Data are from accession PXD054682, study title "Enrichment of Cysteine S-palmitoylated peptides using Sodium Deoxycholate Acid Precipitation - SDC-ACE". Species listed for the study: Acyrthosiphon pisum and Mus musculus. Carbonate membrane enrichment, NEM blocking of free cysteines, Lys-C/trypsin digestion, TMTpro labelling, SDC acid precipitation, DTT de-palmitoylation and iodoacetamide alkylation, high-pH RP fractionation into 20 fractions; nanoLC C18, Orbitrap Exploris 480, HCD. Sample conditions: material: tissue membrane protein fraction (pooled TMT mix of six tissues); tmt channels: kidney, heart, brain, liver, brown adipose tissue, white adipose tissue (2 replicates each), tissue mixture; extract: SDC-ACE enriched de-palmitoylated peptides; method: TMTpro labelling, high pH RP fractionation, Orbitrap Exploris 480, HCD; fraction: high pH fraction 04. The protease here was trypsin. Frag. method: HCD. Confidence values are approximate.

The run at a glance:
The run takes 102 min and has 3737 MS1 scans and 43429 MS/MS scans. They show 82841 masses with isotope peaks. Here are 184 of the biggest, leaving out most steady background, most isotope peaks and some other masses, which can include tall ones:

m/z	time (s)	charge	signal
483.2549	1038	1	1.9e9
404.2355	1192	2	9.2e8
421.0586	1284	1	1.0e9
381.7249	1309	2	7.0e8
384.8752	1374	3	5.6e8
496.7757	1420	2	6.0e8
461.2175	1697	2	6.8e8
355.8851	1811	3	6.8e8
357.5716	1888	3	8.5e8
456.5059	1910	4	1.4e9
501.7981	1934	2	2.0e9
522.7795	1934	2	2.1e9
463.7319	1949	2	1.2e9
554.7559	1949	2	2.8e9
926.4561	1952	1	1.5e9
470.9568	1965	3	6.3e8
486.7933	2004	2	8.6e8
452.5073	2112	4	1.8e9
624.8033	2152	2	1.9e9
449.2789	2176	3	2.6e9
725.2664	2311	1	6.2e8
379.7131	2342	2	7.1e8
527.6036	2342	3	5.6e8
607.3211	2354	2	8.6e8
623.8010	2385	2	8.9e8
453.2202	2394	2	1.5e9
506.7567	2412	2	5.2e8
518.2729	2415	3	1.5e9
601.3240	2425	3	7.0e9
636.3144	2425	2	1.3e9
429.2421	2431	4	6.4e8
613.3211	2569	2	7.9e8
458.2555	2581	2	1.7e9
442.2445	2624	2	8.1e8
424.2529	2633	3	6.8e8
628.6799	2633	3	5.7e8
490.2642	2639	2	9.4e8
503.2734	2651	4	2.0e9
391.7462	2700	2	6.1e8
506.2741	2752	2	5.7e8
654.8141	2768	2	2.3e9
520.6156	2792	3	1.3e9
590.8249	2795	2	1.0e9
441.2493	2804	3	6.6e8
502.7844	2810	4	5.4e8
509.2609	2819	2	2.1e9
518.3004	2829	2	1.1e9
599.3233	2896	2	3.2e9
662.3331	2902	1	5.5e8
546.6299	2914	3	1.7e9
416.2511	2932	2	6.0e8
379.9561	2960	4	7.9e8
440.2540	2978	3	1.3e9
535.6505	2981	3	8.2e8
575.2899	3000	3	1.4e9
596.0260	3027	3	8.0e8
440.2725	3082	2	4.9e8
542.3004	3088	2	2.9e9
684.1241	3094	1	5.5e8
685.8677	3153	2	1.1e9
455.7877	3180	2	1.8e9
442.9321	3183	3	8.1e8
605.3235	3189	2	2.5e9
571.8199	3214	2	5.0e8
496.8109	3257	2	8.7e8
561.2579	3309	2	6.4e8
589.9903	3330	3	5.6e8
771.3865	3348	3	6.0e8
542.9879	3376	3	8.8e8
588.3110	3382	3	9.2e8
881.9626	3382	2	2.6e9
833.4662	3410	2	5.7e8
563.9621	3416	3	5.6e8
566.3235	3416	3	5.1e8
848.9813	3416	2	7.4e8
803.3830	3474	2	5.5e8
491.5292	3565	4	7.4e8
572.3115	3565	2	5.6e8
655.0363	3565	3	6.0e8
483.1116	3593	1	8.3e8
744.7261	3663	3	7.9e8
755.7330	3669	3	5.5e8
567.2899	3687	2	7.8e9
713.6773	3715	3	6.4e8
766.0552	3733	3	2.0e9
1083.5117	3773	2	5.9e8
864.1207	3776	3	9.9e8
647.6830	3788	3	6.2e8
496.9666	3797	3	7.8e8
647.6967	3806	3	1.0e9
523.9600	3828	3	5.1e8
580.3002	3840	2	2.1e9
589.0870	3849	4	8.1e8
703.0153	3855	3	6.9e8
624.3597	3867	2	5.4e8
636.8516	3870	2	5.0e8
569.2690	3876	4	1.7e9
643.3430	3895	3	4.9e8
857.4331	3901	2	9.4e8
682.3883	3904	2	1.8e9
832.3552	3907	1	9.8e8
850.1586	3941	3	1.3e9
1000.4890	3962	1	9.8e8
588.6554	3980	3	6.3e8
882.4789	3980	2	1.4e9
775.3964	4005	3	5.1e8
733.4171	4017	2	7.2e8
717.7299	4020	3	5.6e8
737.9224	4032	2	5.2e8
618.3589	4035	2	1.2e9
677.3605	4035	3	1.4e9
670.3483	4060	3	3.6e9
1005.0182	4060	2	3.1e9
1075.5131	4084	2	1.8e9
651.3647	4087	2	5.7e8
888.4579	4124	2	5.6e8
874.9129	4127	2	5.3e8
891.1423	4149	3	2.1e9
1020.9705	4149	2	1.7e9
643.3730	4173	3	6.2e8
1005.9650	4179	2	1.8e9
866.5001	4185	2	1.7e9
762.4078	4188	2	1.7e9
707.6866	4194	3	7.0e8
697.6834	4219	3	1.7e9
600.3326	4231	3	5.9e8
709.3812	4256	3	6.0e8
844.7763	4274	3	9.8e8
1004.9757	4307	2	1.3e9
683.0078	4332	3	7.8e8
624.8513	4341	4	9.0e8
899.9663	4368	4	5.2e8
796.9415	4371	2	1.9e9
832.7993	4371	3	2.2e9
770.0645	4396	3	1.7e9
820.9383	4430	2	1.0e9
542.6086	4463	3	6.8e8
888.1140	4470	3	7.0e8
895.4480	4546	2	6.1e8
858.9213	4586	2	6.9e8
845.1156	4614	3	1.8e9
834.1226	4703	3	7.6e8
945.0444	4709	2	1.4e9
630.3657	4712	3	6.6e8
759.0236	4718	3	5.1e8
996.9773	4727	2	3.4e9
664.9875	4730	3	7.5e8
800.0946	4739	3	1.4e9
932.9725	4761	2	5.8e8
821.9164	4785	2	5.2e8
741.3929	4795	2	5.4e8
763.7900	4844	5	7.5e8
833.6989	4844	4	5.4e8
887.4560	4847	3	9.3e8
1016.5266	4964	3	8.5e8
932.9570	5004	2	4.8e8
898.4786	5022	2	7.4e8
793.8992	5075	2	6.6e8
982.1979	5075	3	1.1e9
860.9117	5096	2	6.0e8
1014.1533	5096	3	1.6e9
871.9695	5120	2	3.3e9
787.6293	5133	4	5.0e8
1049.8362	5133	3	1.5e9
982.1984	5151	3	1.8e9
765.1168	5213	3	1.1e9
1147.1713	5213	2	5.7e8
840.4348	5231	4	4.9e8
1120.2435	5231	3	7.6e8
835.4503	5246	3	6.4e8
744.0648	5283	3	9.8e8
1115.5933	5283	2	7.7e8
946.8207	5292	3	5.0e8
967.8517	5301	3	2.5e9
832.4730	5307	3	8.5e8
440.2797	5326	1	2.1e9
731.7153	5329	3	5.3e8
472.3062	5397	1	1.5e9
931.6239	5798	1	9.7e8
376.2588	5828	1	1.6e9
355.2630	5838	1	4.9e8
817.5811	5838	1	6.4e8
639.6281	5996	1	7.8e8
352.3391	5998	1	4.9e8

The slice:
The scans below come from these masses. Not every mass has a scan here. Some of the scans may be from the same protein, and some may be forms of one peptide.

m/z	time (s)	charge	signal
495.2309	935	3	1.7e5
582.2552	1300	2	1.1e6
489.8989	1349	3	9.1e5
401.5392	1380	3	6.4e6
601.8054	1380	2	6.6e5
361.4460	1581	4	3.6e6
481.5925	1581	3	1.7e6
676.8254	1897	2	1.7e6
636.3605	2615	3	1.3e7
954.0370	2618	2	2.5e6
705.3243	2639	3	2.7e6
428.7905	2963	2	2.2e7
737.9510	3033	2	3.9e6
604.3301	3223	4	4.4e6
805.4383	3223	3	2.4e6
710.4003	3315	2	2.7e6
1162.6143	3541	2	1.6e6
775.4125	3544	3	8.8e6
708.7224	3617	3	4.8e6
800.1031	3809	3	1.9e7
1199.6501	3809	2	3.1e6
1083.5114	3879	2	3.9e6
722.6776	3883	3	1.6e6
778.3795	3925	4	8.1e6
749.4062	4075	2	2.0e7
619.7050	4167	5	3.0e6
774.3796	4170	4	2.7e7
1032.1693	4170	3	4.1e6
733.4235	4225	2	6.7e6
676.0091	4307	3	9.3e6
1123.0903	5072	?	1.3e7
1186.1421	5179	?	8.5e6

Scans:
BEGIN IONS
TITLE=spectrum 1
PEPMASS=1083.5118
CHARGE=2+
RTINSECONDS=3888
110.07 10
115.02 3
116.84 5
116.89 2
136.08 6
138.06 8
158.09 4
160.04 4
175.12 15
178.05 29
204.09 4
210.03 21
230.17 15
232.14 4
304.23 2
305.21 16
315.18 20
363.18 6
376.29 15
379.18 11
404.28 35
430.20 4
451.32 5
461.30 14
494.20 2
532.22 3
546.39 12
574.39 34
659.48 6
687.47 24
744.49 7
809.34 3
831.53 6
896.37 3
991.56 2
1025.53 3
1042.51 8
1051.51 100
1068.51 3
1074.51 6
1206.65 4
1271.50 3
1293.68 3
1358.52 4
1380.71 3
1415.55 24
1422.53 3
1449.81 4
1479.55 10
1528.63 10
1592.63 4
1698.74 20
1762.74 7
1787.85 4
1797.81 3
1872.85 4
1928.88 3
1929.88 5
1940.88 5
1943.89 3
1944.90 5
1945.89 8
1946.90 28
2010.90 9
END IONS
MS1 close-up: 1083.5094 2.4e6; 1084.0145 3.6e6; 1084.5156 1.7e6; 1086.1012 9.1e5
Shortlist:
1. (+304.21)-VGLIGSC(+57.02)TNSSYEDM(+15.99)GR (confidence 99%)
From: Aconitate hydratase, mitochondrial (Aco2, Q99KI0)
Fragment assignments:
| m/z | ion |
|---|---|
| 175.12 | y1 +R |
| 232.14 | y2 +G |
| 379.18 | y3 +M(+15.99) |
| 494.20 | y4 +D |
| 1422.53 | y12 |
| 1479.55 | y13 +G |
| 1592.63 | y14 +I |
| 1762.74 | y16 +GL |
| 404.28 | b1 +(+304.21)-V |
| 461.30 | b2 +G |
| 574.39 | b3 +L |
| 687.47 | b4 +I |
| 744.49 | b5 +G |
| 831.53 | b6 +S |
| 991.56 | b7 +C(+57.02) |
| 1206.65 | b9 +TN |
| 1293.68 | b10 +S |
| 1380.71 | b11 +S |
| 1787.85 | b14 +YED |
| 158.09 | y1-NH3 |
| 315.18 | y3-CH4SO |
| 430.20 | y4-CH4SO |
| 809.34 | y7-CH4SO |
| 896.37 | y8-CH4SO |
| 1271.50 | y11-CH4SO |
| 1358.52 | y12-CH4SO |
| 1415.55 | y13-CH4SO |
| 1528.63 | y14-CH4SO |
| 1698.74 | y16-CH4SO |
| 376.29 | a1 |
| 546.39 | a3 |
| 659.48 | a4 |
| 1051.51 | precursor-CH4SO++ |
| 1074.51 | precursor-H2O++ |
| 136.08 | immonium Y |
| 305.21 | intact tag |

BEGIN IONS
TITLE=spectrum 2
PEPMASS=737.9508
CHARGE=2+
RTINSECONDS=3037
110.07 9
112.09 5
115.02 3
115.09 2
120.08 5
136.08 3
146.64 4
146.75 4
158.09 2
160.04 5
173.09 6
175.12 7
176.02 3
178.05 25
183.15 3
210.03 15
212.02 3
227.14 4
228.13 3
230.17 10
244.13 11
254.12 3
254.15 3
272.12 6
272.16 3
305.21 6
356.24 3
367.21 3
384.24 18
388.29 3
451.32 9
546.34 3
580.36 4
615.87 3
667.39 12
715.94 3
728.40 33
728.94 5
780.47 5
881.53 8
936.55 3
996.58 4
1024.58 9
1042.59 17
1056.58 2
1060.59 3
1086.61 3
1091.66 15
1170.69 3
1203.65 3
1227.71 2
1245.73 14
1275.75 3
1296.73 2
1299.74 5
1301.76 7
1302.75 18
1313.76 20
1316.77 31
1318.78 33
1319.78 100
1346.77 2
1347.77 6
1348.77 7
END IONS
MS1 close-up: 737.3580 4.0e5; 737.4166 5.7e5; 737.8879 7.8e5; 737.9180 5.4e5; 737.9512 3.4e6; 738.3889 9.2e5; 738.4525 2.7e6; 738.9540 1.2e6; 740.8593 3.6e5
Shortlist:
1. LNRPLTLSEK(+304.21) (confidence 99%)
From: Aconitate hydratase, mitochondrial (Aco2, Q99KI0)
Fragment assignments:
| m/z | ion |
|---|---|
| 451.32 | y1 +K(+304.21) |
| 580.36 | y2 +E |
| 667.39 | y3 +S |
| 780.47 | y4 +L |
| 881.53 | y5 +T |
| 1091.66 | y7 +PL |
| 546.34 | y7++ |
| 228.13 | b2 +LN |
| 384.24 | b3 +R |
| 1024.58 | b9 |
| 615.87 | y8-NH3++ |
| 367.21 | b3-NH3 |
| 356.24 | a3 |
| 996.58 | a9 |
| 728.94 | precursor-H2O++ |
| 112.09 | immonium R-NH3 |
| 305.21 | intact tag |

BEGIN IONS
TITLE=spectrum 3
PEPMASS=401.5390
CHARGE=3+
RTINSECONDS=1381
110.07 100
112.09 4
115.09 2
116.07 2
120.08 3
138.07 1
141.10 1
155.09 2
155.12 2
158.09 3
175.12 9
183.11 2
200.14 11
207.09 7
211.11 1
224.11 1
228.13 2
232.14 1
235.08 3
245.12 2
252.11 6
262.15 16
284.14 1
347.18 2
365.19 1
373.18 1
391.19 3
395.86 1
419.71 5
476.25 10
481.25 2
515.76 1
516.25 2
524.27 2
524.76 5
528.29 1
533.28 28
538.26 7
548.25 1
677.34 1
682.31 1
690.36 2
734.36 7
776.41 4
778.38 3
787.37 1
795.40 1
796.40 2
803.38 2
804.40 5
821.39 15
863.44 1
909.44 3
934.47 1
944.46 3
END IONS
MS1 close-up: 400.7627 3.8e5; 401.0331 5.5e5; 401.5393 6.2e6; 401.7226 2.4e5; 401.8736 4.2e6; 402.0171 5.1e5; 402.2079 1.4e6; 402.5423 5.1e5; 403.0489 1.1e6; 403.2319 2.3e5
Shortlist:
1. HNLSGRFESR (confidence 99%)
From: Phosphoribosylformylglycinamidine synthase (Pfas, Q5SUR0)
Fragment assignments:
| m/z | ion |
|---|---|
| 175.12 | y1 +R |
| 262.15 | y2 +S |
| 391.19 | y3 +E |
| 538.26 | y4 +F |
| 419.71 | y7++ +SGR |
| 476.25 | y8++ +L |
| 533.28 | y9++ +N |
| 252.11 | b2 +HN |
| 365.19 | b3 +L |
| 158.09 | y1-NH3 |
| 245.12 | y2-NH3 |
| 373.18 | y3-H2O |
| 677.34 | y5-NH3 |
| 734.36 | y6-NH3 |
| 821.39 | y7-NH3 |
| 934.47 | y8-NH3 |
| 524.27 | y9-H2O++ |
| 524.76 | y9-NH3++ |
| 235.08 | b2-NH3 |
| 347.18 | b3-H2O |
| 224.11 | a2 |
| 395.86 | precursor-NH3+++ |
| 200.14 | internal NL-CO |
| 228.13 | internal NL |
| 110.07 | immonium H |
| 112.09 | immonium R-NH3 |
| 120.08 | immonium F |

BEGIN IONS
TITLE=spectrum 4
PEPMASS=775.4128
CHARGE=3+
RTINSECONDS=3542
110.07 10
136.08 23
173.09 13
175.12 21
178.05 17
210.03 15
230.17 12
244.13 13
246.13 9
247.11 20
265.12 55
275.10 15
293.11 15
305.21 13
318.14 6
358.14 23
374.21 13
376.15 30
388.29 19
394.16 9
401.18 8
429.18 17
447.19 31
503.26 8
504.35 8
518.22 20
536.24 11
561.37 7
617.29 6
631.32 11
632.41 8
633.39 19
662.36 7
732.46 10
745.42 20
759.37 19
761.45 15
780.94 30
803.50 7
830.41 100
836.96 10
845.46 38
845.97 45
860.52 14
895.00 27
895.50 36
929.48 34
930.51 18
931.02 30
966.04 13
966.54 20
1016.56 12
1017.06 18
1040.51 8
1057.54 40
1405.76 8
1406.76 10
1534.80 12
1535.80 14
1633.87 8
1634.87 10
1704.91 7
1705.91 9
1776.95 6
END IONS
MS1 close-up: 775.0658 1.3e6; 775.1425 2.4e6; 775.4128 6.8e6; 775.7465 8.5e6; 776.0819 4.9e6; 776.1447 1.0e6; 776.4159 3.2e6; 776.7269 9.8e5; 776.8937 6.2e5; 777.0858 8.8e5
Shortlist:
1. EYTAAVEAK(+304.21)QVAQQEAQR (confidence 99%)
From: Prohibitin-2 (Phb2, O35129)
Fragment assignments:
| m/z | ion |
|---|---|
| 175.12 | y1 +R |
| 374.21 | y3 +AQ |
| 503.26 | y4 +E |
| 631.32 | y5 +Q |
| 759.37 | y6 +Q |
| 830.41 | y7 +A |
| 929.48 | y8 +V |
| 1057.54 | y9 +Q |
| 745.42 | y10++ +K(+304.21) |
| 780.94 | y11++ +A |
| 845.46 | y12++ +E |
| 895.00 | y13++ +V |
| 930.51 | y14++ +A |
| 966.04 | y15++ +A |
| 1016.56 | y16++ +T |
| 293.11 | b2 +EY |
| 394.16 | b3 +T |
| 536.24 | b5 +AA |
| 1040.51 | y9-NH3 |
| 836.96 | y12-NH3++ |
| 275.10 | b2-H2O |
| 376.15 | b3-H2O |
| 447.19 | b4-H2O |
| 518.22 | b5-H2O |
| 617.29 | b6-H2O |
| 265.12 | a2 |
| 173.09 | internal TA |
| 244.13 | internal TAA |
| 504.35 | internal AK(+304.21) |
| 561.37 | internal K(+304.21)Q |
| 632.41 | internal AK(+304.21)Q |
| 633.39 | internal EAK(+304.21) |
| 732.46 | internal VEAK(+304.21) |
| 761.45 | internal EAK(+304.21)Q |
| 136.08 | immonium Y |
| 305.21 | intact tag |
| 845.97 | y12++ isotope |
| 895.50 | y13++ isotope |
| 966.54 | y15++ isotope |
| 1017.06 | y16++ isotope |

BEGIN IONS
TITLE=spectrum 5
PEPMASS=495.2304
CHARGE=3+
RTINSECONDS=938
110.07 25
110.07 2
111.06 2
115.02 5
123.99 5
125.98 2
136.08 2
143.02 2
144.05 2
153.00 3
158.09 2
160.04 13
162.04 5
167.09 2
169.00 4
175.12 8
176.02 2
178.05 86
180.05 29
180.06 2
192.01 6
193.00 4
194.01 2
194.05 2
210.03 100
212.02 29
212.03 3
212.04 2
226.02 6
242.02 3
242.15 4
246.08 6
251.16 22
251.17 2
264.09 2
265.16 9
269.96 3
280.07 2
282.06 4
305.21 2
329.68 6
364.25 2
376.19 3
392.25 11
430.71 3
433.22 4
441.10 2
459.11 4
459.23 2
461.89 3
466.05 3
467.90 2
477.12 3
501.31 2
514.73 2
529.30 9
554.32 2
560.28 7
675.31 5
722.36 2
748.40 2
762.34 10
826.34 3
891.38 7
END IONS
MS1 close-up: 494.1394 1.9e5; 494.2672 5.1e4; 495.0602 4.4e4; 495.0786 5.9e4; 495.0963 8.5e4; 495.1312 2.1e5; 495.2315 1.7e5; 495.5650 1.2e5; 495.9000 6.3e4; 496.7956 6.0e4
Shortlist:
1. (+304.21)-SHESDTM(+15.99)SNR (confidence 99%)
From: E3 ubiquitin-protein ligase UBR3 (Ubr3, Q5U430)
Fragment assignments:
| m/z | ion |
|---|---|
| 175.12 | y1 +R |
| 376.19 | y3 +SN |
| 826.34 | y7 |
| 392.25 | b1 +(+304.21)-S |
| 529.30 | b2 +H |
| 265.16 | b2++ |
| 329.68 | b3++ +E |
| 430.71 | b5++ +SD |
| 158.09 | y1-NH3 |
| 459.23 | y4-CH4SO |
| 560.28 | y5-CH4SO |
| 675.31 | y6-CH4SO |
| 762.34 | y7-CH4SO |
| 891.38 | y8-CH4SO |
| 364.25 | a1 |
| 501.31 | a2 |
| 110.07 | immonium H |
| 305.21 | intact tag |

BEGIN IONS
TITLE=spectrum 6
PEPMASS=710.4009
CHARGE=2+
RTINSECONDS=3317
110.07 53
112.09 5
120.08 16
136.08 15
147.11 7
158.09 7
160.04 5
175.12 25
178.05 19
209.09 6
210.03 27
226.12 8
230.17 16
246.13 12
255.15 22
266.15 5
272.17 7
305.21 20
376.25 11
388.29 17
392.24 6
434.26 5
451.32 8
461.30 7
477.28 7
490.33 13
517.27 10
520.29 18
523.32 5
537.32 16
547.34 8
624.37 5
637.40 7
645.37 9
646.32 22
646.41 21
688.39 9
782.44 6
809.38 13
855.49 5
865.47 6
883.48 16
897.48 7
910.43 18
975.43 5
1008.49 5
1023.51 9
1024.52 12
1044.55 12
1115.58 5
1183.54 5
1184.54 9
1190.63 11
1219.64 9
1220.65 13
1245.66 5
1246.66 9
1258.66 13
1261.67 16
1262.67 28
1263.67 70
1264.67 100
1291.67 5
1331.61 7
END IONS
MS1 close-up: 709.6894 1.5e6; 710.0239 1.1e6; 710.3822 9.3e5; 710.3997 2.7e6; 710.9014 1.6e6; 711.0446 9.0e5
Shortlist:
1. (+304.21)-AFTTGTPPAPR (confidence 99%)
From: Leucine-zipper-like transcriptional regulator 1 (Lztr1, Q9CQ33)
Fragment assignments:
| m/z | ion |
|---|---|
| 175.12 | y1 +R |
| 272.17 | y2 +P |
| 537.32 | y5 +PPA |
| 897.48 | y9 |
| 1044.55 | y10 +F |
| 376.25 | b1 +(+304.21)-A |
| 523.32 | b2 +F |
| 624.37 | b3 +T |
| 782.44 | b5 +TG |
| 883.48 | b6 +T |
| 158.09 | y1-NH3 |
| 255.15 | y2-NH3 |
| 520.29 | y5-NH3 |
| 865.47 | b6-H2O |
| 855.49 | a6 |
| 266.15 | internal PPA |
| 112.09 | immonium R-NH3 |
| 120.08 | immonium F |
| 305.21 | intact tag |

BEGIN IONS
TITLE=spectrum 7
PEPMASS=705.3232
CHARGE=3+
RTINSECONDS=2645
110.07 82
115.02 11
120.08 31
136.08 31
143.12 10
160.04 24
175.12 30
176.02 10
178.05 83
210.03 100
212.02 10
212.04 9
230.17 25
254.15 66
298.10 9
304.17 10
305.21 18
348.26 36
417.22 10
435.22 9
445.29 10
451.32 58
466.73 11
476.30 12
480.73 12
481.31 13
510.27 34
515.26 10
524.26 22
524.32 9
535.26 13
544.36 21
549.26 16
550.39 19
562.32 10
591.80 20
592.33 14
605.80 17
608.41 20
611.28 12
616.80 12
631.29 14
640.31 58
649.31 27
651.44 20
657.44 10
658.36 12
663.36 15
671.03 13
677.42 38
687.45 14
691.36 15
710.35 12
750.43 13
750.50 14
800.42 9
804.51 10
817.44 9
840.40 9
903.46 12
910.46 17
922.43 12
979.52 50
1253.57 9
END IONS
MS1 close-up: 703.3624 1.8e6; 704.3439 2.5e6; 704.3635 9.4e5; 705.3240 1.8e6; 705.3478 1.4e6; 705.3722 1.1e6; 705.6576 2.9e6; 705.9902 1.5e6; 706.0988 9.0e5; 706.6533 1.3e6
Shortlist:
1. (+304.21)-QEEC(+57.02)AC(+57.02)ESSALQGAGGR (confidence 90%)
From: Protrudin (Zfyve27, Q3TXX3)
Fragment assignments:
| m/z | ion |
|---|---|
| 175.12 | y1 +R |
| 417.22 | y5 |
| 658.36 | y7 +LQ |
| 903.46 | y10 +SSA |
| 562.32 | b2 +(+304.21)-QE |
| 691.36 | b3 +E |
| 922.43 | b5 +C(+57.02)A |
| 663.36 | a3 |
| 305.21 | intact tag |

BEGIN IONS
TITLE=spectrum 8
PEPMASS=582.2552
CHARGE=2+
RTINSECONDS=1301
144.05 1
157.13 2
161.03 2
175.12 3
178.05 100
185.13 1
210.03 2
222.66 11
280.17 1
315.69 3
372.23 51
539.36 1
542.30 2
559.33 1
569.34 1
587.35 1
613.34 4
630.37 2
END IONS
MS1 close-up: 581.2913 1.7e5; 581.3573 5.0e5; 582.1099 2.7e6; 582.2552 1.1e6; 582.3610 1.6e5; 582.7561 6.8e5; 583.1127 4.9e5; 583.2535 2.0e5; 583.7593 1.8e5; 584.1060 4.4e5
Shortlist: unassigned

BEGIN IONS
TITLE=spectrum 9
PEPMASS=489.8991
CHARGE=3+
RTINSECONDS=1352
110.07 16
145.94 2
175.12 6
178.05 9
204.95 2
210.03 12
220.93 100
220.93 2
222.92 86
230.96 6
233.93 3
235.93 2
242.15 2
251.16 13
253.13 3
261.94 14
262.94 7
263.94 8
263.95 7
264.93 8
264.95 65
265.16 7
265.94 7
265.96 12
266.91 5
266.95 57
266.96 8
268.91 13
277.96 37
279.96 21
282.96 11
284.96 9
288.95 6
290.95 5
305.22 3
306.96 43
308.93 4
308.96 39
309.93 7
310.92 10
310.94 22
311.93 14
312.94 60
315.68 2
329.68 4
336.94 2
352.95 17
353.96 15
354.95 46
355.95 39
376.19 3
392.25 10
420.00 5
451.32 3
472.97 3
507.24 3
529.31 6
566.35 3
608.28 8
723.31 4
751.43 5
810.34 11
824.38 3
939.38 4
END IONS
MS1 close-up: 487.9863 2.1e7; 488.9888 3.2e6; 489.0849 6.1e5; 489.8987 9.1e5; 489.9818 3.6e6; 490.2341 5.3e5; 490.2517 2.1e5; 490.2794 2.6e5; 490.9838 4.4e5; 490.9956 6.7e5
Against scan 5, the neutral mass is about 15.99 Da lighter. The peaks in common include that scan's b1, b2, b2++, b3++, y1 and y3. Moved by the same mass: scan 5's y7 to 810.34.
Shortlist:
1. (+304.21)-SHESDTMSNR (confidence 90%)
From: E3 ubiquitin-protein ligase UBR3 (Ubr3, Q5U430)
Fragment assignments:
| m/z | ion |
|---|---|
| 175.12 | y1 +R |
| 376.19 | y3 +SN |
| 507.24 | y4 +M |
| 608.28 | y5 +T |
| 723.31 | y6 +D |
| 810.34 | y7 +S |
| 939.38 | y8 +E |
| 392.25 | b1 +(+304.21)-S |
| 529.31 | b2 +H |
| 265.16 | b2++ |
| 329.68 | b3++ +E |
| 110.07 | immonium H |
| 305.22 | intact tag |

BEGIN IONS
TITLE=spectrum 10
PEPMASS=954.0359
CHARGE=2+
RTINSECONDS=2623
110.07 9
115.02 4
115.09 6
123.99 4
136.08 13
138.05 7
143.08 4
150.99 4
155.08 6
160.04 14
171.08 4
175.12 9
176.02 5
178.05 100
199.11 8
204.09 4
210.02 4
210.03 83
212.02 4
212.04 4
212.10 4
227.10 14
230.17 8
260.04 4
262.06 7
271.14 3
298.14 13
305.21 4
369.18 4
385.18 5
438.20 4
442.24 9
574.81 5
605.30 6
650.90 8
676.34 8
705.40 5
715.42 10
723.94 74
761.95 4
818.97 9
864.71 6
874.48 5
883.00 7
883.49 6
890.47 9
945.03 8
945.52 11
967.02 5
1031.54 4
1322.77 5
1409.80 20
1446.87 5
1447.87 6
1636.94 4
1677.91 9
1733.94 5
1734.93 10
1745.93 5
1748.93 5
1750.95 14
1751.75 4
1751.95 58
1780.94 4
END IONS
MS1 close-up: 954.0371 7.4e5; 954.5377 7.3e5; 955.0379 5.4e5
Shortlist:
1. AAQNISK(+304.21)TIATSQNR (confidence 99%)
From: Prohibitin-2 (Phb2, O35129)
Fragment assignments:
| m/z | ion |
|---|---|
| 175.12 | y1 +R |
| 605.30 | y5 |
| 676.34 | y6 +A |
| 890.47 | y8 +TI |
| 1322.77 | y9 +K(+304.21) |
| 1409.80 | y10 +S |
| 705.40 | y10++ |
| 761.95 | y11++ +I |
| 1636.94 | y12 +N |
| 818.97 | y12++ |
| 883.00 | y13++ +Q |
| 143.08 | b2 +AA |
| 271.14 | b3 +Q |
| 385.18 | b4 +N |
| 874.48 | y13-NH3++ |
| 115.09 | a2 |
| 945.03 | precursor-H2O++ |
| 945.52 | precursor-NH3++ |
| 305.21 | intact tag |

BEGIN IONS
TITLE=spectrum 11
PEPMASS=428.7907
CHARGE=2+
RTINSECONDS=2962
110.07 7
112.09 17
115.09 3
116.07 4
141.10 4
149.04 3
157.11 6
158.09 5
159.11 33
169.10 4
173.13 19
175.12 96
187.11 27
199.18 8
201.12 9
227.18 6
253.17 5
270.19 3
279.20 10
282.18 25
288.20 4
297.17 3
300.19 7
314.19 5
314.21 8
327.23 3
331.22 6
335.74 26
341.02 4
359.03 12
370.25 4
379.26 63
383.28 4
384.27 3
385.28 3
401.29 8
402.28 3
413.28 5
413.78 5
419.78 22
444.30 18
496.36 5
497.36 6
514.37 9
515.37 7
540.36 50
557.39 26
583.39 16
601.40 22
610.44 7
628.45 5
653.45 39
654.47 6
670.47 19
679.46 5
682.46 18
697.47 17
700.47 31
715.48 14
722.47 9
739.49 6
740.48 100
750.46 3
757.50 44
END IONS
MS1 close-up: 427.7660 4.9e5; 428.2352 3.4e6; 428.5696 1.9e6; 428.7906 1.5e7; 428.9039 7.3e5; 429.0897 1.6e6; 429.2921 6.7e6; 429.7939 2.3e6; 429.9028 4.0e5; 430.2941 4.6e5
Shortlist:
1. VSLLIRR (confidence 98%)
From: Prohibitin-2 (Phb2, O35129)
Fragment assignments:
| m/z | ion |
|---|---|
| 175.12 | y1 +R |
| 331.22 | y2 +R |
| 444.30 | y3 +I |
| 557.39 | y4 +L |
| 279.20 | y4++ |
| 670.47 | y5 +L |
| 335.74 | y5++ |
| 757.50 | y6 +S |
| 379.26 | y6++ |
| 187.11 | b2 +VS |
| 300.19 | b3 +L |
| 413.28 | b4 +L |
| 682.46 | b6 +IR |
| 157.11 | y1-H2O |
| 158.09 | y1-NH3 |
| 314.19 | y2-NH3 |
| 540.36 | y4-NH3 |
| 653.45 | y5-NH3 |
| 327.23 | y5-NH3++ |
| 739.49 | y6-H2O |
| 740.48 | y6-NH3 |
| 370.25 | y6-H2O++ |
| 169.10 | b2-H2O |
| 282.18 | b3-H2O |
| 159.11 | a2 |
| 385.28 | a4 |
| 654.47 | a6 |
| 419.78 | precursor-H2O++ |
| 173.13 | internal SL-CO |
| 199.18 | internal LL-CO |
| 201.12 | internal SL |
| 227.18 | internal LL |
| 270.19 | internal IR |
| 314.21 | internal SLL |
| 383.28 | internal LIR |
| 496.36 | internal LLIR |
| 112.09 | immonium R-NH3 |

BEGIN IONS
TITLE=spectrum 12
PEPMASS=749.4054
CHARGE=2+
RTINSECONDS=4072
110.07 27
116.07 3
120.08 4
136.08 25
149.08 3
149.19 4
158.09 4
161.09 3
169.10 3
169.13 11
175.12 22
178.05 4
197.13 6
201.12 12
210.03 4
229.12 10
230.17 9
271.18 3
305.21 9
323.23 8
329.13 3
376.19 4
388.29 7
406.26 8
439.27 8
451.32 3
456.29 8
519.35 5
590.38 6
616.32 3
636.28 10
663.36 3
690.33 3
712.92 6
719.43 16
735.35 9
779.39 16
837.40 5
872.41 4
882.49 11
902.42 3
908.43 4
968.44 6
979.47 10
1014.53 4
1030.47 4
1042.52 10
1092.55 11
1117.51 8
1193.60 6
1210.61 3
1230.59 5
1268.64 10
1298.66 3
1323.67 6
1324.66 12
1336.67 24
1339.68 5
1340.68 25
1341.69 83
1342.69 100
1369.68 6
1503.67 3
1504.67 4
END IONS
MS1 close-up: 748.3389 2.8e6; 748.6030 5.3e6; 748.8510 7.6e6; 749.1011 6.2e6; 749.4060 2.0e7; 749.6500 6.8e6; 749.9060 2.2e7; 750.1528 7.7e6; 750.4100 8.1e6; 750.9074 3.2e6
Shortlist:
1. (+304.21)-TLAEYC(+57.02)PALR (confidence 99%)
From: F-box/LRR-repeat protein 15 (Fbxl15, Q91W61)
Fragment assignments:
| m/z | ion |
|---|---|
| 175.12 | y1 +R |
| 456.29 | y4 +PAL |
| 616.32 | y5 +C(+57.02) |
| 779.39 | y6 +Y |
| 908.43 | y7 +E |
| 979.47 | y8 +A |
| 1092.55 | y9 +L |
| 406.26 | b1 +(+304.21)-T |
| 519.35 | b2 +L |
| 590.38 | b3 +A |
| 719.43 | b4 +E |
| 882.49 | b5 +Y |
| 1042.52 | b6 +C(+57.02) |
| 1210.61 | b8 +PA |
| 158.09 | y1-NH3 |
| 271.18 | y2-NH3 |
| 439.27 | y4-NH3 |
| 1014.53 | a6 |
| 329.13 | internal C(+57.02)PA |
| 136.08 | immonium Y |
| 305.21 | intact tag |

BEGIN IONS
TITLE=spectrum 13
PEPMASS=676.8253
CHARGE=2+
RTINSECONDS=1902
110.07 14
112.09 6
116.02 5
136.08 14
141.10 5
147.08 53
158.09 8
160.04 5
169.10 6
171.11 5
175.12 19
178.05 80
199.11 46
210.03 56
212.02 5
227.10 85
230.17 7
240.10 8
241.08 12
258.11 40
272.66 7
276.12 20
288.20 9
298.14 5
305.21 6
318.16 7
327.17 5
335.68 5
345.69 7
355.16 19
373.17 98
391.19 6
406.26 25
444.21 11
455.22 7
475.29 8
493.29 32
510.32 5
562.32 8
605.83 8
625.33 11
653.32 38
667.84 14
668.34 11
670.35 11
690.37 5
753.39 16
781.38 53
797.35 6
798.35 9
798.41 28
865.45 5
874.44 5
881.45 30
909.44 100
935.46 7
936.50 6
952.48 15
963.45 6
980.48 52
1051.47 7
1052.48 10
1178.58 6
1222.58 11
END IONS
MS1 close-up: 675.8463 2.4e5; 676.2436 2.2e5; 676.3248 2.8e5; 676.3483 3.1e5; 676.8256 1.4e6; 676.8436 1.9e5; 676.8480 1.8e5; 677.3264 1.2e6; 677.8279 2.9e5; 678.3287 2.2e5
Shortlist:
1. (+304.21)-TSC(+57.02)QQAPEQ (confidence 99%)
From: Cholinephosphotransferase 1 (Chpt1, D3YU39)
Fragment assignments:
| m/z | ion |
|---|---|
| 147.08 | y1 +Q |
| 276.12 | y2 +E |
| 373.17 | y3 +P |
| 444.21 | y4 +A |
| 406.26 | b1 +(+304.21)-T |
| 493.29 | b2 +S |
| 653.32 | b3 +C(+57.02) |
| 781.38 | b4 +Q |
| 909.44 | b5 +Q |
| 980.48 | b6 +A |
| 258.11 | y2-H2O |
| 355.16 | y3-H2O |
| 475.29 | b2-H2O |
| 963.45 | b6-NH3 |
| 625.33 | a3 |
| 753.39 | a4 |
| 881.45 | a5 |
| 952.48 | a6 |
| 141.10 | internal AP-CO |
| 169.10 | internal AP |
| 199.11 | internal PE-CO |
| 227.10 | internal PE |
| 298.14 | internal APE |
| 305.21 | intact tag |

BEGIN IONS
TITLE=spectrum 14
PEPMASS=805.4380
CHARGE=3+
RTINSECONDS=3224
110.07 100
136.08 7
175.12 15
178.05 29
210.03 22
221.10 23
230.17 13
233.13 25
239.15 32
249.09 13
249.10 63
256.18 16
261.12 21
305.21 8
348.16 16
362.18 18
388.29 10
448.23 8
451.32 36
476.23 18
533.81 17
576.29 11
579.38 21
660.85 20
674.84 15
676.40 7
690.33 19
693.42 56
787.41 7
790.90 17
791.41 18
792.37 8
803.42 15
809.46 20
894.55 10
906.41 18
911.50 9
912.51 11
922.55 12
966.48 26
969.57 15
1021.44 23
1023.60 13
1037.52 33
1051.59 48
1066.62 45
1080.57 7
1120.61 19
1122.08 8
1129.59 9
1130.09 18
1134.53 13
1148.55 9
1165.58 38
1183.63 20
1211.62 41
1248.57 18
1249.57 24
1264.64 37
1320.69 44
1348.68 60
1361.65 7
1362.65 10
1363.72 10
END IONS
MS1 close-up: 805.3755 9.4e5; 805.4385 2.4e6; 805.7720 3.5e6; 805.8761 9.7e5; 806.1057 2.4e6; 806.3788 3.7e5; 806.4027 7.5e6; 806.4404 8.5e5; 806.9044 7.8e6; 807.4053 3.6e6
Shortlist:
1. VRPITNQIEC(+57.02)HPYLNQK(+304.21) (confidence 99%)
From: 1,5-anhydro-D-fructose reductase (Akr1e2, Q9DCT1)
Fragment assignments:
| m/z | ion |
|---|---|
| 451.32 | y1 +K(+304.21) |
| 579.38 | y2 +Q |
| 693.42 | y3 +N |
| 969.57 | y5 +YL |
| 1066.62 | y6 +P |
| 533.81 | y6++ |
| 1363.72 | y8 +C(+57.02)H |
| 803.42 | y10++ +IE |
| 256.18 | b2 +VR |
| 809.46 | b7 |
| 922.55 | b8 +I |
| 1051.59 | b9 +E |
| 1211.62 | b10 +C(+57.02) |
| 1348.68 | b11 +H |
| 674.84 | b11++ |
| 676.40 | y3-NH3 |
| 966.48 | y13-NH3++ |
| 239.15 | b2-NH3 |
| 894.55 | a8 |
| 1023.60 | a9 |
| 1183.63 | a10 |
| 1320.69 | a11 |
| 233.13 | internal PY-CO |
| 261.12 | internal PY |
| 110.07 | immonium H |
| 136.08 | immonium Y |
| 305.21 | intact tag |

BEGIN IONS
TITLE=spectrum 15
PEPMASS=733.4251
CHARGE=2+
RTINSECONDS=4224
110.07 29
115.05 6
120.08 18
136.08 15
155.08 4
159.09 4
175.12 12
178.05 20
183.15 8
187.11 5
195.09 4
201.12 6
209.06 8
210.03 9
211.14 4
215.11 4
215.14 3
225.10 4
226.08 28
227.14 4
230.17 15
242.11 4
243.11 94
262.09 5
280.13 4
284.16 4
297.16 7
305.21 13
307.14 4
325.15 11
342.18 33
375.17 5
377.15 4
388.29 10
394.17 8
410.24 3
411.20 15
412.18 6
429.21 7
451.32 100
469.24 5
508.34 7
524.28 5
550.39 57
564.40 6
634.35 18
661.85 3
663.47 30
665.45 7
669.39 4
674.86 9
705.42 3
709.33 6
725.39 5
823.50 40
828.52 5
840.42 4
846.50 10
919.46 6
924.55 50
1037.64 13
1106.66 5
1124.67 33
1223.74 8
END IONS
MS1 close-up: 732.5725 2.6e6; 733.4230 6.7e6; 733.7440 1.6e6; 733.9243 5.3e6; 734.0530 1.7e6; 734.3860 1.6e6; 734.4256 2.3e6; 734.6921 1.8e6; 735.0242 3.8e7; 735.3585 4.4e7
Shortlist:
1. NQVSLTC(+57.02)LVK(+304.21) (confidence 99%)
From: IgG3 (IGHG3, A0A4E9FT70)
Fragment assignments:
| m/z | ion |
|---|---|
| 451.32 | y1 +K(+304.21) |
| 550.39 | y2 +V |
| 663.47 | y3 +L |
| 823.50 | y4 +C(+57.02) |
| 924.55 | y5 +T |
| 1037.64 | y6 +L |
| 1124.67 | y7 +S |
| 1223.74 | y8 +V |
| 243.11 | b2 +NQ |
| 342.18 | b3 +V |
| 429.21 | b4 +S |
| 1106.66 | y7-H2O |
| 225.10 | b2-H2O |
| 226.08 | b2-NH3 |
| 325.15 | b3-NH3 |
| 411.20 | b4-H2O |
| 412.18 | b4-NH3 |
| 524.28 | b5-H2O |
| 215.11 | a2 |
| 187.11 | internal VS |
| 201.12 | internal SL |
| 215.14 | internal LT |
| 262.09 | internal TC(+57.02) |
| 375.17 | internal LTC(+57.02) |
| 305.21 | intact tag |

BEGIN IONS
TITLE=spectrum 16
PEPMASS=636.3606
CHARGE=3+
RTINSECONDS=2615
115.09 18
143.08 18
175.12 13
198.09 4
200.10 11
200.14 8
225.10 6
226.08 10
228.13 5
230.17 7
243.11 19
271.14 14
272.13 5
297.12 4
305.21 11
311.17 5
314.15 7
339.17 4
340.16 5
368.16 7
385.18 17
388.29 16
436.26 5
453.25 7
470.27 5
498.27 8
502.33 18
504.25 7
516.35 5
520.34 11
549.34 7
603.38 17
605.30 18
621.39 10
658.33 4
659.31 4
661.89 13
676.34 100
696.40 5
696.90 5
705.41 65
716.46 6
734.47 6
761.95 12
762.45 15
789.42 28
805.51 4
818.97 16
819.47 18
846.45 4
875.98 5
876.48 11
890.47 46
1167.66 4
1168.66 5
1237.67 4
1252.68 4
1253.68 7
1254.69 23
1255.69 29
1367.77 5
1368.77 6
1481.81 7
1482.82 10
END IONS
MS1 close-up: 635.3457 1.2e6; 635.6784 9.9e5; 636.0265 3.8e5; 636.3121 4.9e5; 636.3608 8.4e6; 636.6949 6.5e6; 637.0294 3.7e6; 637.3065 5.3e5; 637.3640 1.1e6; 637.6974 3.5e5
Same neutral mass as scan 10, at another charge and at about the same time. Recurring here: that scan's b4, y1, y5, y6, y8, y10++, y11++ and y12++.
Shortlist:
1. AAQNISK(+304.21)TIATSQNR (confidence 99%)
From: Prohibitin-2 (Phb2, O35129)
Fragment assignments:
| m/z | ion |
|---|---|
| 175.12 | y1 +R |
| 504.25 | y4 +SQN |
| 605.30 | y5 +T |
| 676.34 | y6 +A |
| 789.42 | y7 +I |
| 890.47 | y8 +T |
| 661.89 | y9++ +K(+304.21) |
| 705.41 | y10++ +S |
| 761.95 | y11++ +I |
| 818.97 | y12++ +N |
| 143.08 | b2 +AA |
| 271.14 | b3 +Q |
| 385.18 | b4 +N |
| 498.27 | b5 +I |
| 272.13 | y2-NH3 |
| 658.33 | y6-H2O |
| 659.31 | y6-NH3 |
| 696.40 | y10-H2O++ |
| 368.16 | b4-NH3 |
| 115.09 | a2 |
| 470.27 | a5 |
| 200.10 | internal AQ |
| 200.14 | internal NI-CO |
| 228.13 | internal NI |
| 243.11 | internal QN |
| 314.15 | internal AQN |
| 502.33 | internal SK(+304.21)-H2O |
| 520.34 | internal SK(+304.21) |
| 603.38 | internal SK(+304.21)T-H2O |
| 621.39 | internal SK(+304.21)T |
| 734.47 | internal ISK(+304.21)T |
| 305.21 | intact tag |
| 696.90 | y10-H2O++ isotope |
| 762.45 | y11++ isotope |
| 819.47 | y12++ isotope |

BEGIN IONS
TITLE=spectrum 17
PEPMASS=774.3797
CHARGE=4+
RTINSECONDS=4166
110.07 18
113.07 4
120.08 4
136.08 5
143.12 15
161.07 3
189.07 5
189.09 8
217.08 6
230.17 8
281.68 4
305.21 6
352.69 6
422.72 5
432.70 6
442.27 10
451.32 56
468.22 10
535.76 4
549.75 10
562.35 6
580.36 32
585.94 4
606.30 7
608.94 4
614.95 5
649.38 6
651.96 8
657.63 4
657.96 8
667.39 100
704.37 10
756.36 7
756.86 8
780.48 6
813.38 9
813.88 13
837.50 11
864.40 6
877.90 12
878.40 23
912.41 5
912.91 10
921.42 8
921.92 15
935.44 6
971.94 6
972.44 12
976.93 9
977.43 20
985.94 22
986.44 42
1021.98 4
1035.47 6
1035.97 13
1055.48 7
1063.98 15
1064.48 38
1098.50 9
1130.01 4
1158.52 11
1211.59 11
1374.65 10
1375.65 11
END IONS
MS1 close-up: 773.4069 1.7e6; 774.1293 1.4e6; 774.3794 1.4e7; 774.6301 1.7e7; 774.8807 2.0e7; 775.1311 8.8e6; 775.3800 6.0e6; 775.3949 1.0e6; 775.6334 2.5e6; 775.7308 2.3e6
Shortlist:
1. (+304.21)-HFDC(+57.02)AYLYHNESEVGMGISEK(+304.21) (confidence 99%)
From: 1,5-anhydro-D-fructose reductase (Akr1e2, Q9DCT1)
Fragment assignments:
| m/z | ion |
|---|---|
| 451.32 | y1 +K(+304.21) |
| 580.36 | y2 +E |
| 667.39 | y3 +S |
| 780.48 | y4 +I |
| 837.50 | y5 +G |
| 442.27 | b1 +(+304.21)-H |
| 704.37 | b3 +FD |
| 352.69 | b3++ |
| 864.40 | b4 +C(+57.02) |
| 432.70 | b4++ |
| 935.44 | b5 +A |
| 468.22 | b5++ |
| 1098.50 | b6 +Y |
| 549.75 | b6++ |
| 1211.59 | b7 +L |
| 606.30 | b7++ |
| 1374.65 | b8 +Y |
| 756.36 | b9++ +H |
| 813.38 | b10++ +N |
| 877.90 | b11++ +E |
| 921.42 | b12++ +S |
| 985.94 | b13++ +E |
| 657.63 | b13+++ |
| 1035.47 | b14++ +V |
| 1063.98 | b15++ +G |
| 562.35 | y2-H2O |
| 281.68 | y2-H2O++ |
| 649.38 | y3-H2O |
| 912.41 | b12-H2O++ |
| 912.91 | b12-NH3++ |
| 976.93 | b13-H2O++ |
| 977.43 | b13-NH3++ |
| 1055.48 | b15-NH3++ |
| 161.07 | internal GM-CO |
| 189.07 | internal GM |
| 189.09 | internal ES-CO |
| 217.08 | internal ES |
| 110.07 | immonium H |
| 120.08 | immonium F |
| 136.08 | immonium Y |
| 305.21 | intact tag |
| 657.96 | b13+++ isotope |
| 756.86 | b9++ isotope |
| 813.88 | b10++ isotope |
| 878.40 | b11++ isotope |
| 921.92 | b12++ isotope |
| 986.44 | b13++ isotope |
| 1035.97 | b14++ isotope |
| 1064.48 | b15++ isotope |
| 1375.65 | b8 isotope |

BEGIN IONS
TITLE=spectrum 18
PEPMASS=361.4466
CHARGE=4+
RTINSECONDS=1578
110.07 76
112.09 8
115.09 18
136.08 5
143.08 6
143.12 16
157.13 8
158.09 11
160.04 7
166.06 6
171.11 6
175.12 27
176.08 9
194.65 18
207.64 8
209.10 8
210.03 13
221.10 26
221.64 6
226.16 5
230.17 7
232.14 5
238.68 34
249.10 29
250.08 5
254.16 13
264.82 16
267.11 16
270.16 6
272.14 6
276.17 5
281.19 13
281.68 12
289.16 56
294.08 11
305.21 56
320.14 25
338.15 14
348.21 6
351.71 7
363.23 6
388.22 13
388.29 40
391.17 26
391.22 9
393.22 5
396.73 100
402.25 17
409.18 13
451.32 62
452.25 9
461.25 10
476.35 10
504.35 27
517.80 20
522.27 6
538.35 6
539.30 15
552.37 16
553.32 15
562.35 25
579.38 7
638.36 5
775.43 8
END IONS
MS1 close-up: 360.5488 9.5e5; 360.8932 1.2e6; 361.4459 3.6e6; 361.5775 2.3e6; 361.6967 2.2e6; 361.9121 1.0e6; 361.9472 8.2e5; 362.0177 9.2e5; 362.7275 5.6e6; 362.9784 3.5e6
Shortlist:
1. EHAALEPRHLGGR (confidence 99%)
From: Aconitate hydratase, mitochondrial (Aco2, Q99KI0)
Fragment assignments:
| m/z | ion |
|---|---|
| 175.12 | y1 +R |
| 232.14 | y2 +G |
| 289.16 | y3 +G |
| 402.25 | y4 +L |
| 539.30 | y5 +H |
| 270.16 | y5++ |
| 348.21 | y6++ +R |
| 396.73 | y7++ +P |
| 264.82 | y7+++ |
| 461.25 | y8++ +E |
| 517.80 | y9++ +L |
| 553.32 | y10++ +A |
| 267.11 | b2 +EH |
| 338.15 | b3 +A |
| 409.18 | b4 +A |
| 522.27 | b5 +L |
| 158.09 | y1-NH3 |
| 272.14 | y3-NH3 |
| 775.43 | y7-NH3 |
| 388.22 | y7-NH3++ |
| 452.25 | y8-H2O++ |
| 249.10 | b2-H2O |
| 320.14 | b3-H2O |
| 391.17 | b4-H2O |
| 115.09 | internal AA-CO |
| 143.08 | internal AA |
| 143.12 | internal LG-CO |
| 171.11 | internal LG |
| 209.10 | internal HA |
| 254.16 | internal PR |
| 391.22 | internal PRH |
| 393.22 | internal HAAL |
| 110.07 | immonium H |
| 112.09 | immonium R-NH3 |

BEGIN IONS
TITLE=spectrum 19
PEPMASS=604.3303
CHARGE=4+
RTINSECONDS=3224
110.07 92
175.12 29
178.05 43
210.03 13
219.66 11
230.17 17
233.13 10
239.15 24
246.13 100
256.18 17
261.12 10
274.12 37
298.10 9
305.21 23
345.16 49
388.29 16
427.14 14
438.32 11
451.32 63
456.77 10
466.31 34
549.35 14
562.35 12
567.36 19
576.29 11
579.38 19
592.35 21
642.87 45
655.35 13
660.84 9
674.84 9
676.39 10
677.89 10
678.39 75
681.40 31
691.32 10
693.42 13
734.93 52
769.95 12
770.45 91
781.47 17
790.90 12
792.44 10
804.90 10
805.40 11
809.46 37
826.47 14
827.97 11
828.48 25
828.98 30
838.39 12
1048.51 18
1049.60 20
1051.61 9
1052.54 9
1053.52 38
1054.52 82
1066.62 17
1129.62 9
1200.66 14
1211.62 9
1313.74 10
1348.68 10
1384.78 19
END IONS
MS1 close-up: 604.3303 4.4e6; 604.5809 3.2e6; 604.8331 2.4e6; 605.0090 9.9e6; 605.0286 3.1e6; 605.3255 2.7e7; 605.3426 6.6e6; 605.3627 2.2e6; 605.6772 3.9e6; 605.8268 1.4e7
Same neutral mass as scan 14, in a different charge state and at about the same time. Recurring here: that scan's b7, b10, b11, b11++, y1, y2, y3 and y6.
Shortlist:
1. VRPITNQIEC(+57.02)HPYLNQK(+304.21) (confidence 99%)
From: 1,5-anhydro-D-fructose reductase (Akr1e2, Q9DCT1)
Fragment assignments:
| m/z | ion |
|---|---|
| 451.32 | y1 +K(+304.21) |
| 579.38 | y2 +Q |
| 693.42 | y3 +N |
| 1066.62 | y6 +PYL |
| 256.18 | b2 +VR |
| 466.31 | b4 +PI |
| 567.36 | b5 +T |
| 681.40 | b6 +N |
| 809.46 | b7 +Q |
| 1211.62 | b10 +IEC(+57.02) |
| 1348.68 | b11 +H |
| 674.84 | b11++ |
| 804.90 | b13++ +PY |
| 562.35 | y2-NH3 |
| 676.39 | y3-NH3 |
| 1049.60 | y6-NH3 |
| 239.15 | b2-NH3 |
| 549.35 | b5-H2O |
| 792.44 | b7-NH3 |
| 438.32 | a4 |
| 781.47 | a7 |
| 427.14 | internal EC(+57.02)H |
| 110.07 | immonium H |
| 305.21 | intact tag |
| 805.40 | b13++ isotope |

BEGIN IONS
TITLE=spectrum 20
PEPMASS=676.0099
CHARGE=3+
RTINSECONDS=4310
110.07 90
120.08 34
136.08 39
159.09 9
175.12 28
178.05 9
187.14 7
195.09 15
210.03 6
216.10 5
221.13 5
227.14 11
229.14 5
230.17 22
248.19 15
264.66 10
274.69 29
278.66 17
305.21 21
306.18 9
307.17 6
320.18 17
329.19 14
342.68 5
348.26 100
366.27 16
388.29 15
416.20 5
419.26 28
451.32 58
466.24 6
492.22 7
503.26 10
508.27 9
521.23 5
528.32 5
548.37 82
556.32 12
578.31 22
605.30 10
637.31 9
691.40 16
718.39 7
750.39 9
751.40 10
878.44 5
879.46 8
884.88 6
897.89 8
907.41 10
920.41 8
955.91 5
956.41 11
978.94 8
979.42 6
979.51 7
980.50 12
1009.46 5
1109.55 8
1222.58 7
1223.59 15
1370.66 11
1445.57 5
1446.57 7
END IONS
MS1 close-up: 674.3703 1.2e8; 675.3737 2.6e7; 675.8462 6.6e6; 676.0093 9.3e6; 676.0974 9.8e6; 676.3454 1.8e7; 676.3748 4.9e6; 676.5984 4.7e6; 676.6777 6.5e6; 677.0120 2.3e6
Shortlist:
1. (+304.21)-NHTFNETQIEWFR (confidence 99%)
From: Aconitate hydratase, mitochondrial (Aco2, Q99KI0)
Fragment assignments:
| m/z | ion |
|---|---|
| 175.12 | y1 +R |
| 508.27 | y3 +WF |
| 637.31 | y4 +E |
| 750.39 | y5 +I |
| 878.44 | y6 +Q |
| 1222.58 | y9 +NET |
| 419.26 | b1 +(+304.21)-N |
| 556.32 | b2 +H |
| 278.66 | b2++ |
| 329.19 | b3++ +T |
| 320.18 | b3-H2O++ |
| 528.32 | a2 |
| 110.07 | immonium H |
| 120.08 | immonium F |
| 159.09 | immonium W |
| 305.21 | intact tag |

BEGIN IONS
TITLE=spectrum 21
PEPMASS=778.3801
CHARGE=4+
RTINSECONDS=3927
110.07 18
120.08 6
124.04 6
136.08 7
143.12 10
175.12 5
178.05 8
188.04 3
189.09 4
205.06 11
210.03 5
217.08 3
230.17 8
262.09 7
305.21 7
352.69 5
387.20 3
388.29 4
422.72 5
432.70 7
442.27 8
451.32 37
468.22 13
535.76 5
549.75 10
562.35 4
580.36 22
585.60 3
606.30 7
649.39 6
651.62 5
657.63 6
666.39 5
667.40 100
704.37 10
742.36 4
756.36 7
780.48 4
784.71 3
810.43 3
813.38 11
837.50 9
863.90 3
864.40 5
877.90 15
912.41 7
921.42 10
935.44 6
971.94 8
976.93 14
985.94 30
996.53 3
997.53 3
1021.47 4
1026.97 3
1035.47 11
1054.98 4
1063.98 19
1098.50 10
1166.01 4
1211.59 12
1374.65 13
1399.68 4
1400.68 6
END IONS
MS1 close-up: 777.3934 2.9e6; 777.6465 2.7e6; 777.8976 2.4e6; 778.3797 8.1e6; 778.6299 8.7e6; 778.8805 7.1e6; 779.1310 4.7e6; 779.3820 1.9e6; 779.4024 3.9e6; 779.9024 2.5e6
Against scan 17, this peptide measures about 16.00 Da heavier. Shared peaks include scan 17's b13+++, b14++, b15++, y1, y2, y3, y4 and y5.
Shortlist:
1. (+304.21)-HFDC(+57.02)AYLYHNESEVGM(+15.99)GISEK(+304.21) (confidence 99%)
From: 1,5-anhydro-D-fructose reductase (Akr1e2, Q9DCT1)
Fragment assignments:
| m/z | ion |
|---|---|
| 451.32 | y1 +K(+304.21) |
| 580.36 | y2 +E |
| 667.40 | y3 +S |
| 780.48 | y4 +I |
| 837.50 | y5 +G |
| 442.27 | b1 +(+304.21)-H |
| 704.37 | b3 +FD |
| 352.69 | b3++ |
| 864.40 | b4 +C(+57.02) |
| 432.70 | b4++ |
| 935.44 | b5 +A |
| 468.22 | b5++ |
| 1098.50 | b6 +Y |
| 549.75 | b6++ |
| 1211.59 | b7 +L |
| 606.30 | b7++ |
| 1374.65 | b8 +Y |
| 756.36 | b9++ +H |
| 813.38 | b10++ +N |
| 877.90 | b11++ +E |
| 585.60 | b11+++ |
| 921.42 | b12++ +S |
| 985.94 | b13++ +E |
| 657.63 | b13+++ |
| 1035.47 | b14++ +V |
| 1063.98 | b15++ +G |
| 1166.01 | b17++ +M(+15.99)G |
| 562.35 | y2-H2O |
| 649.39 | y3-H2O |
| 912.41 | b12-H2O++ |
| 976.93 | b13-H2O++ |
| 1026.97 | b14-NH3++ |
| 1054.98 | b15-H2O++ |
| 189.09 | internal ES-CO |
| 205.06 | internal GM(+15.99) |
| 217.08 | internal ES |
| 262.09 | internal GM(+15.99)G |
| 110.07 | immonium H |
| 120.08 | immonium F |
| 136.08 | immonium Y |
| 305.21 | intact tag |

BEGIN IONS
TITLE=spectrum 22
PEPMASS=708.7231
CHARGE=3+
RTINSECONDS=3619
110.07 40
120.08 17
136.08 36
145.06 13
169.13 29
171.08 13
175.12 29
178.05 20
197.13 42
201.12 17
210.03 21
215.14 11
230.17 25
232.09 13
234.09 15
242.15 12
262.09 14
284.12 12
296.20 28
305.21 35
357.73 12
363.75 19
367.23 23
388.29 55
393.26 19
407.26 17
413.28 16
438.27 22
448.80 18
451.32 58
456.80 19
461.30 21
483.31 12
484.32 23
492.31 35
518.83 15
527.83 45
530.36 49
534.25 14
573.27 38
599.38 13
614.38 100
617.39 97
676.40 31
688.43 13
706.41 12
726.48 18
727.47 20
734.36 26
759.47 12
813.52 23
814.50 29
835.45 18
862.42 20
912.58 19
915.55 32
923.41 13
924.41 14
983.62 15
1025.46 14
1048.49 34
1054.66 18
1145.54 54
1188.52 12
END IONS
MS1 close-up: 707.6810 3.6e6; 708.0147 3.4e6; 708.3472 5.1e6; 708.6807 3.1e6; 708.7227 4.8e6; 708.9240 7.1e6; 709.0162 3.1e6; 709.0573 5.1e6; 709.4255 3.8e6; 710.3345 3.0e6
Shortlist:
1. C(+57.02)TGSK(+304.21)EEITSIYK(+304.21) (confidence 99%)
From: GPI inositol-deacylase (Pgap1, Q3UUQ7)
Fragment assignments:
| m/z | ion |
|---|---|
| 451.32 | y1 +K(+304.21) |
| 614.38 | y2 +Y |
| 727.47 | y3 +I |
| 814.50 | y4 +S |
| 915.55 | y5 +T |
| 262.09 | b2 +C(+57.02)T |
| 234.09 | a2 |
| 136.08 | immonium Y |
| 305.21 | intact tag |

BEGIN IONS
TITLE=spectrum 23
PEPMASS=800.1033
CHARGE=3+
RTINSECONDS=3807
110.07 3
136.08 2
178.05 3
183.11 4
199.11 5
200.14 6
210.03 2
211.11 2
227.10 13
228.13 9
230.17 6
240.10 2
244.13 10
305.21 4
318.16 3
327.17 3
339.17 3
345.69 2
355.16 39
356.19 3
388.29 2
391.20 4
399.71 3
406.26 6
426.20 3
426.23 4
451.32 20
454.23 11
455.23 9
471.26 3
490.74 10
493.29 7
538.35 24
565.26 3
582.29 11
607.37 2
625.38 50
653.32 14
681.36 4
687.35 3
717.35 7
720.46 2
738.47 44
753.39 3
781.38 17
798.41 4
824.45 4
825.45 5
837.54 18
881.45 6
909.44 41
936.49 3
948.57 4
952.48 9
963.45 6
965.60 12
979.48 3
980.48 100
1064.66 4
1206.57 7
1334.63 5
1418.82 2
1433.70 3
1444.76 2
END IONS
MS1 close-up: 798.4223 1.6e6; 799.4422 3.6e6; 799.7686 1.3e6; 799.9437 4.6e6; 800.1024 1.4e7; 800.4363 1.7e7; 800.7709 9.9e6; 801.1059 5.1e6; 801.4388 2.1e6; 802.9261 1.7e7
Relative to scan 13, the neutral mass is about 1045.65 Da heavier. Recurring here: scan 13's b1, b2, b3, b4, b5 and b6. Shifted by that mass: that scan's y3 to 1418.82 (y10 here).
Shortlist:
1. (+304.21)-TSC(+57.02)QQAPEQVQVLSSK(+304.21) (confidence 99%)
From: Cholinephosphotransferase 1 (Chpt1, D3YU39)
Fragment assignments:
| m/z | ion |
|---|---|
| 451.32 | y1 +K(+304.21) |
| 538.35 | y2 +S |
| 625.38 | y3 +S |
| 738.47 | y4 +L |
| 837.54 | y5 +V |
| 965.60 | y6 +Q |
| 1064.66 | y7 +V |
| 1418.82 | y10 +PEQ |
| 406.26 | b1 +(+304.21)-T |
| 493.29 | b2 +S |
| 653.32 | b3 +C(+57.02) |
| 781.38 | b4 +Q |
| 909.44 | b5 +Q |
| 980.48 | b6 +A |
| 1206.57 | b8 +PE |
| 1334.63 | b9 +Q |
| 1433.70 | b10 +V |
| 607.37 | y3-H2O |
| 720.46 | y4-H2O |
| 948.57 | y6-NH3 |
| 963.45 | b6-NH3 |
| 753.39 | a4 |
| 881.45 | a5 |
| 952.48 | a6 |
| 199.11 | internal PE-CO |
| 200.14 | internal QV-CO |
| 227.10 | internal PE |
| 228.13 | internal QV |
| 355.16 | internal PEQ |
| 356.19 | internal QVQ |
| 426.20 | internal QAPE |
| 454.23 | internal PEQV |
| 582.29 | internal PEQVQ |
| 681.36 | internal PEQVQV |
| 305.21 | intact tag |

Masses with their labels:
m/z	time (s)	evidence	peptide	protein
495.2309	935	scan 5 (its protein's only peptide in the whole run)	(+304.21)-SHESDTM(+15.99)SNR	Ubr3 (rests on one peptide)
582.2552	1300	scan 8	unlabelled	-
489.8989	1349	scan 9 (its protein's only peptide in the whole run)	(+304.21)-SHESDTMSNR	Ubr3 (rests on one peptide)
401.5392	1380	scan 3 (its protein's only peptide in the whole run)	HNLSGRFESR	Pfas (rests on one peptide)
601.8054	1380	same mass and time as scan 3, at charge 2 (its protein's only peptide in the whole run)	HNLSGRFESR	Pfas (rests on one peptide)
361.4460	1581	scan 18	EHAALEPRHLGGR	Aco2
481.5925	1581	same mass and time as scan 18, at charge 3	EHAALEPRHLGGR	Aco2
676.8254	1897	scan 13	(+304.21)-TSC(+57.02)QQAPEQ	Chpt1
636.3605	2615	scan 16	AAQNISK(+304.21)TIATSQNR	Phb2
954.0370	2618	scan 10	AAQNISK(+304.21)TIATSQNR	Phb2
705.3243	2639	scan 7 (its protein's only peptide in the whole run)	(+304.21)-QEEC(+57.02)AC(+57.02)ESSALQGAGGR	Zfyve27 (rests on one peptide)
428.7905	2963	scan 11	VSLLIRR	Phb2
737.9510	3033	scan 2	LNRPLTLSEK(+304.21)	Aco2
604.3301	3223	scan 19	VRPITNQIEC(+57.02)HPYLNQK(+304.21)	Akr1e2
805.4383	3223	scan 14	VRPITNQIEC(+57.02)HPYLNQK(+304.21)	Akr1e2
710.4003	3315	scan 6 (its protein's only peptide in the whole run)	(+304.21)-AFTTGTPPAPR	Lztr1 (rests on one peptide)
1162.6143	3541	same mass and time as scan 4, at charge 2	EYTAAVEAK(+304.21)QVAQQEAQR	Phb2
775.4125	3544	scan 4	EYTAAVEAK(+304.21)QVAQQEAQR	Phb2
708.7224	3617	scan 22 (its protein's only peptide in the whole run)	C(+57.02)TGSK(+304.21)EEITSIYK(+304.21)	Pgap1 (rests on one peptide)
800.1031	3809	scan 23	(+304.21)-TSC(+57.02)QQAPEQVQVLSSK(+304.21)	Chpt1
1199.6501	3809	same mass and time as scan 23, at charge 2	(+304.21)-TSC(+57.02)QQAPEQVQVLSSK(+304.21)	Chpt1
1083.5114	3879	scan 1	(+304.21)-VGLIGSC(+57.02)TNSSYEDM(+15.99)GR	Aco2
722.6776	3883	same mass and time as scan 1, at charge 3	(+304.21)-VGLIGSC(+57.02)TNSSYEDM(+15.99)GR	Aco2
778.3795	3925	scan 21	(+304.21)-HFDC(+57.02)AYLYHNESEVGM(+15.99)GISEK(+304.21)	Akr1e2
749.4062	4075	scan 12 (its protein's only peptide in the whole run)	(+304.21)-TLAEYC(+57.02)PALR	Fbxl15 (rests on one peptide)
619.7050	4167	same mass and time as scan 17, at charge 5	(+304.21)-HFDC(+57.02)AYLYHNESEVGMGISEK(+304.21)	Akr1e2
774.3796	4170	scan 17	(+304.21)-HFDC(+57.02)AYLYHNESEVGMGISEK(+304.21)	Akr1e2
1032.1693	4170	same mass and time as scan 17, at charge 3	(+304.21)-HFDC(+57.02)AYLYHNESEVGMGISEK(+304.21)	Akr1e2
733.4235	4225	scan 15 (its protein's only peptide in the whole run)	NQVSLTC(+57.02)LVK(+304.21)	IGHG3 (rests on one peptide)
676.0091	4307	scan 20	(+304.21)-NHTFNETQIEWFR	Aco2
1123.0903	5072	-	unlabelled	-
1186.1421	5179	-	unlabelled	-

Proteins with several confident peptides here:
- Scans 1, 2, 18 and 20: 4 peptides of Aconitate hydratase, mitochondrial (Aco2, Q99KI0). These scans cover residues 59-68, 379-395, 672-684 and 755-767 of its 780 residues.
- Scans 4, 10, 11 and 16: 3 peptides of Prohibitin-2 (Phb2, O35129). These scans cover residues 160-166, 192-209 and 256-270 of its 299 residues.
- Scans 13 and 23: 2 peptides of Cholinephosphotransferase 1 (Chpt1, D3YU39). These scans cover residues 384-399 of its 406 residues.
- Scans 14, 17, 19 and 21: 2 peptides of 1,5-anhydro-D-fructose reductase (Akr1e2, Q9DCT1). These scans cover residues 33-53 and 169-185 of its 301 residues.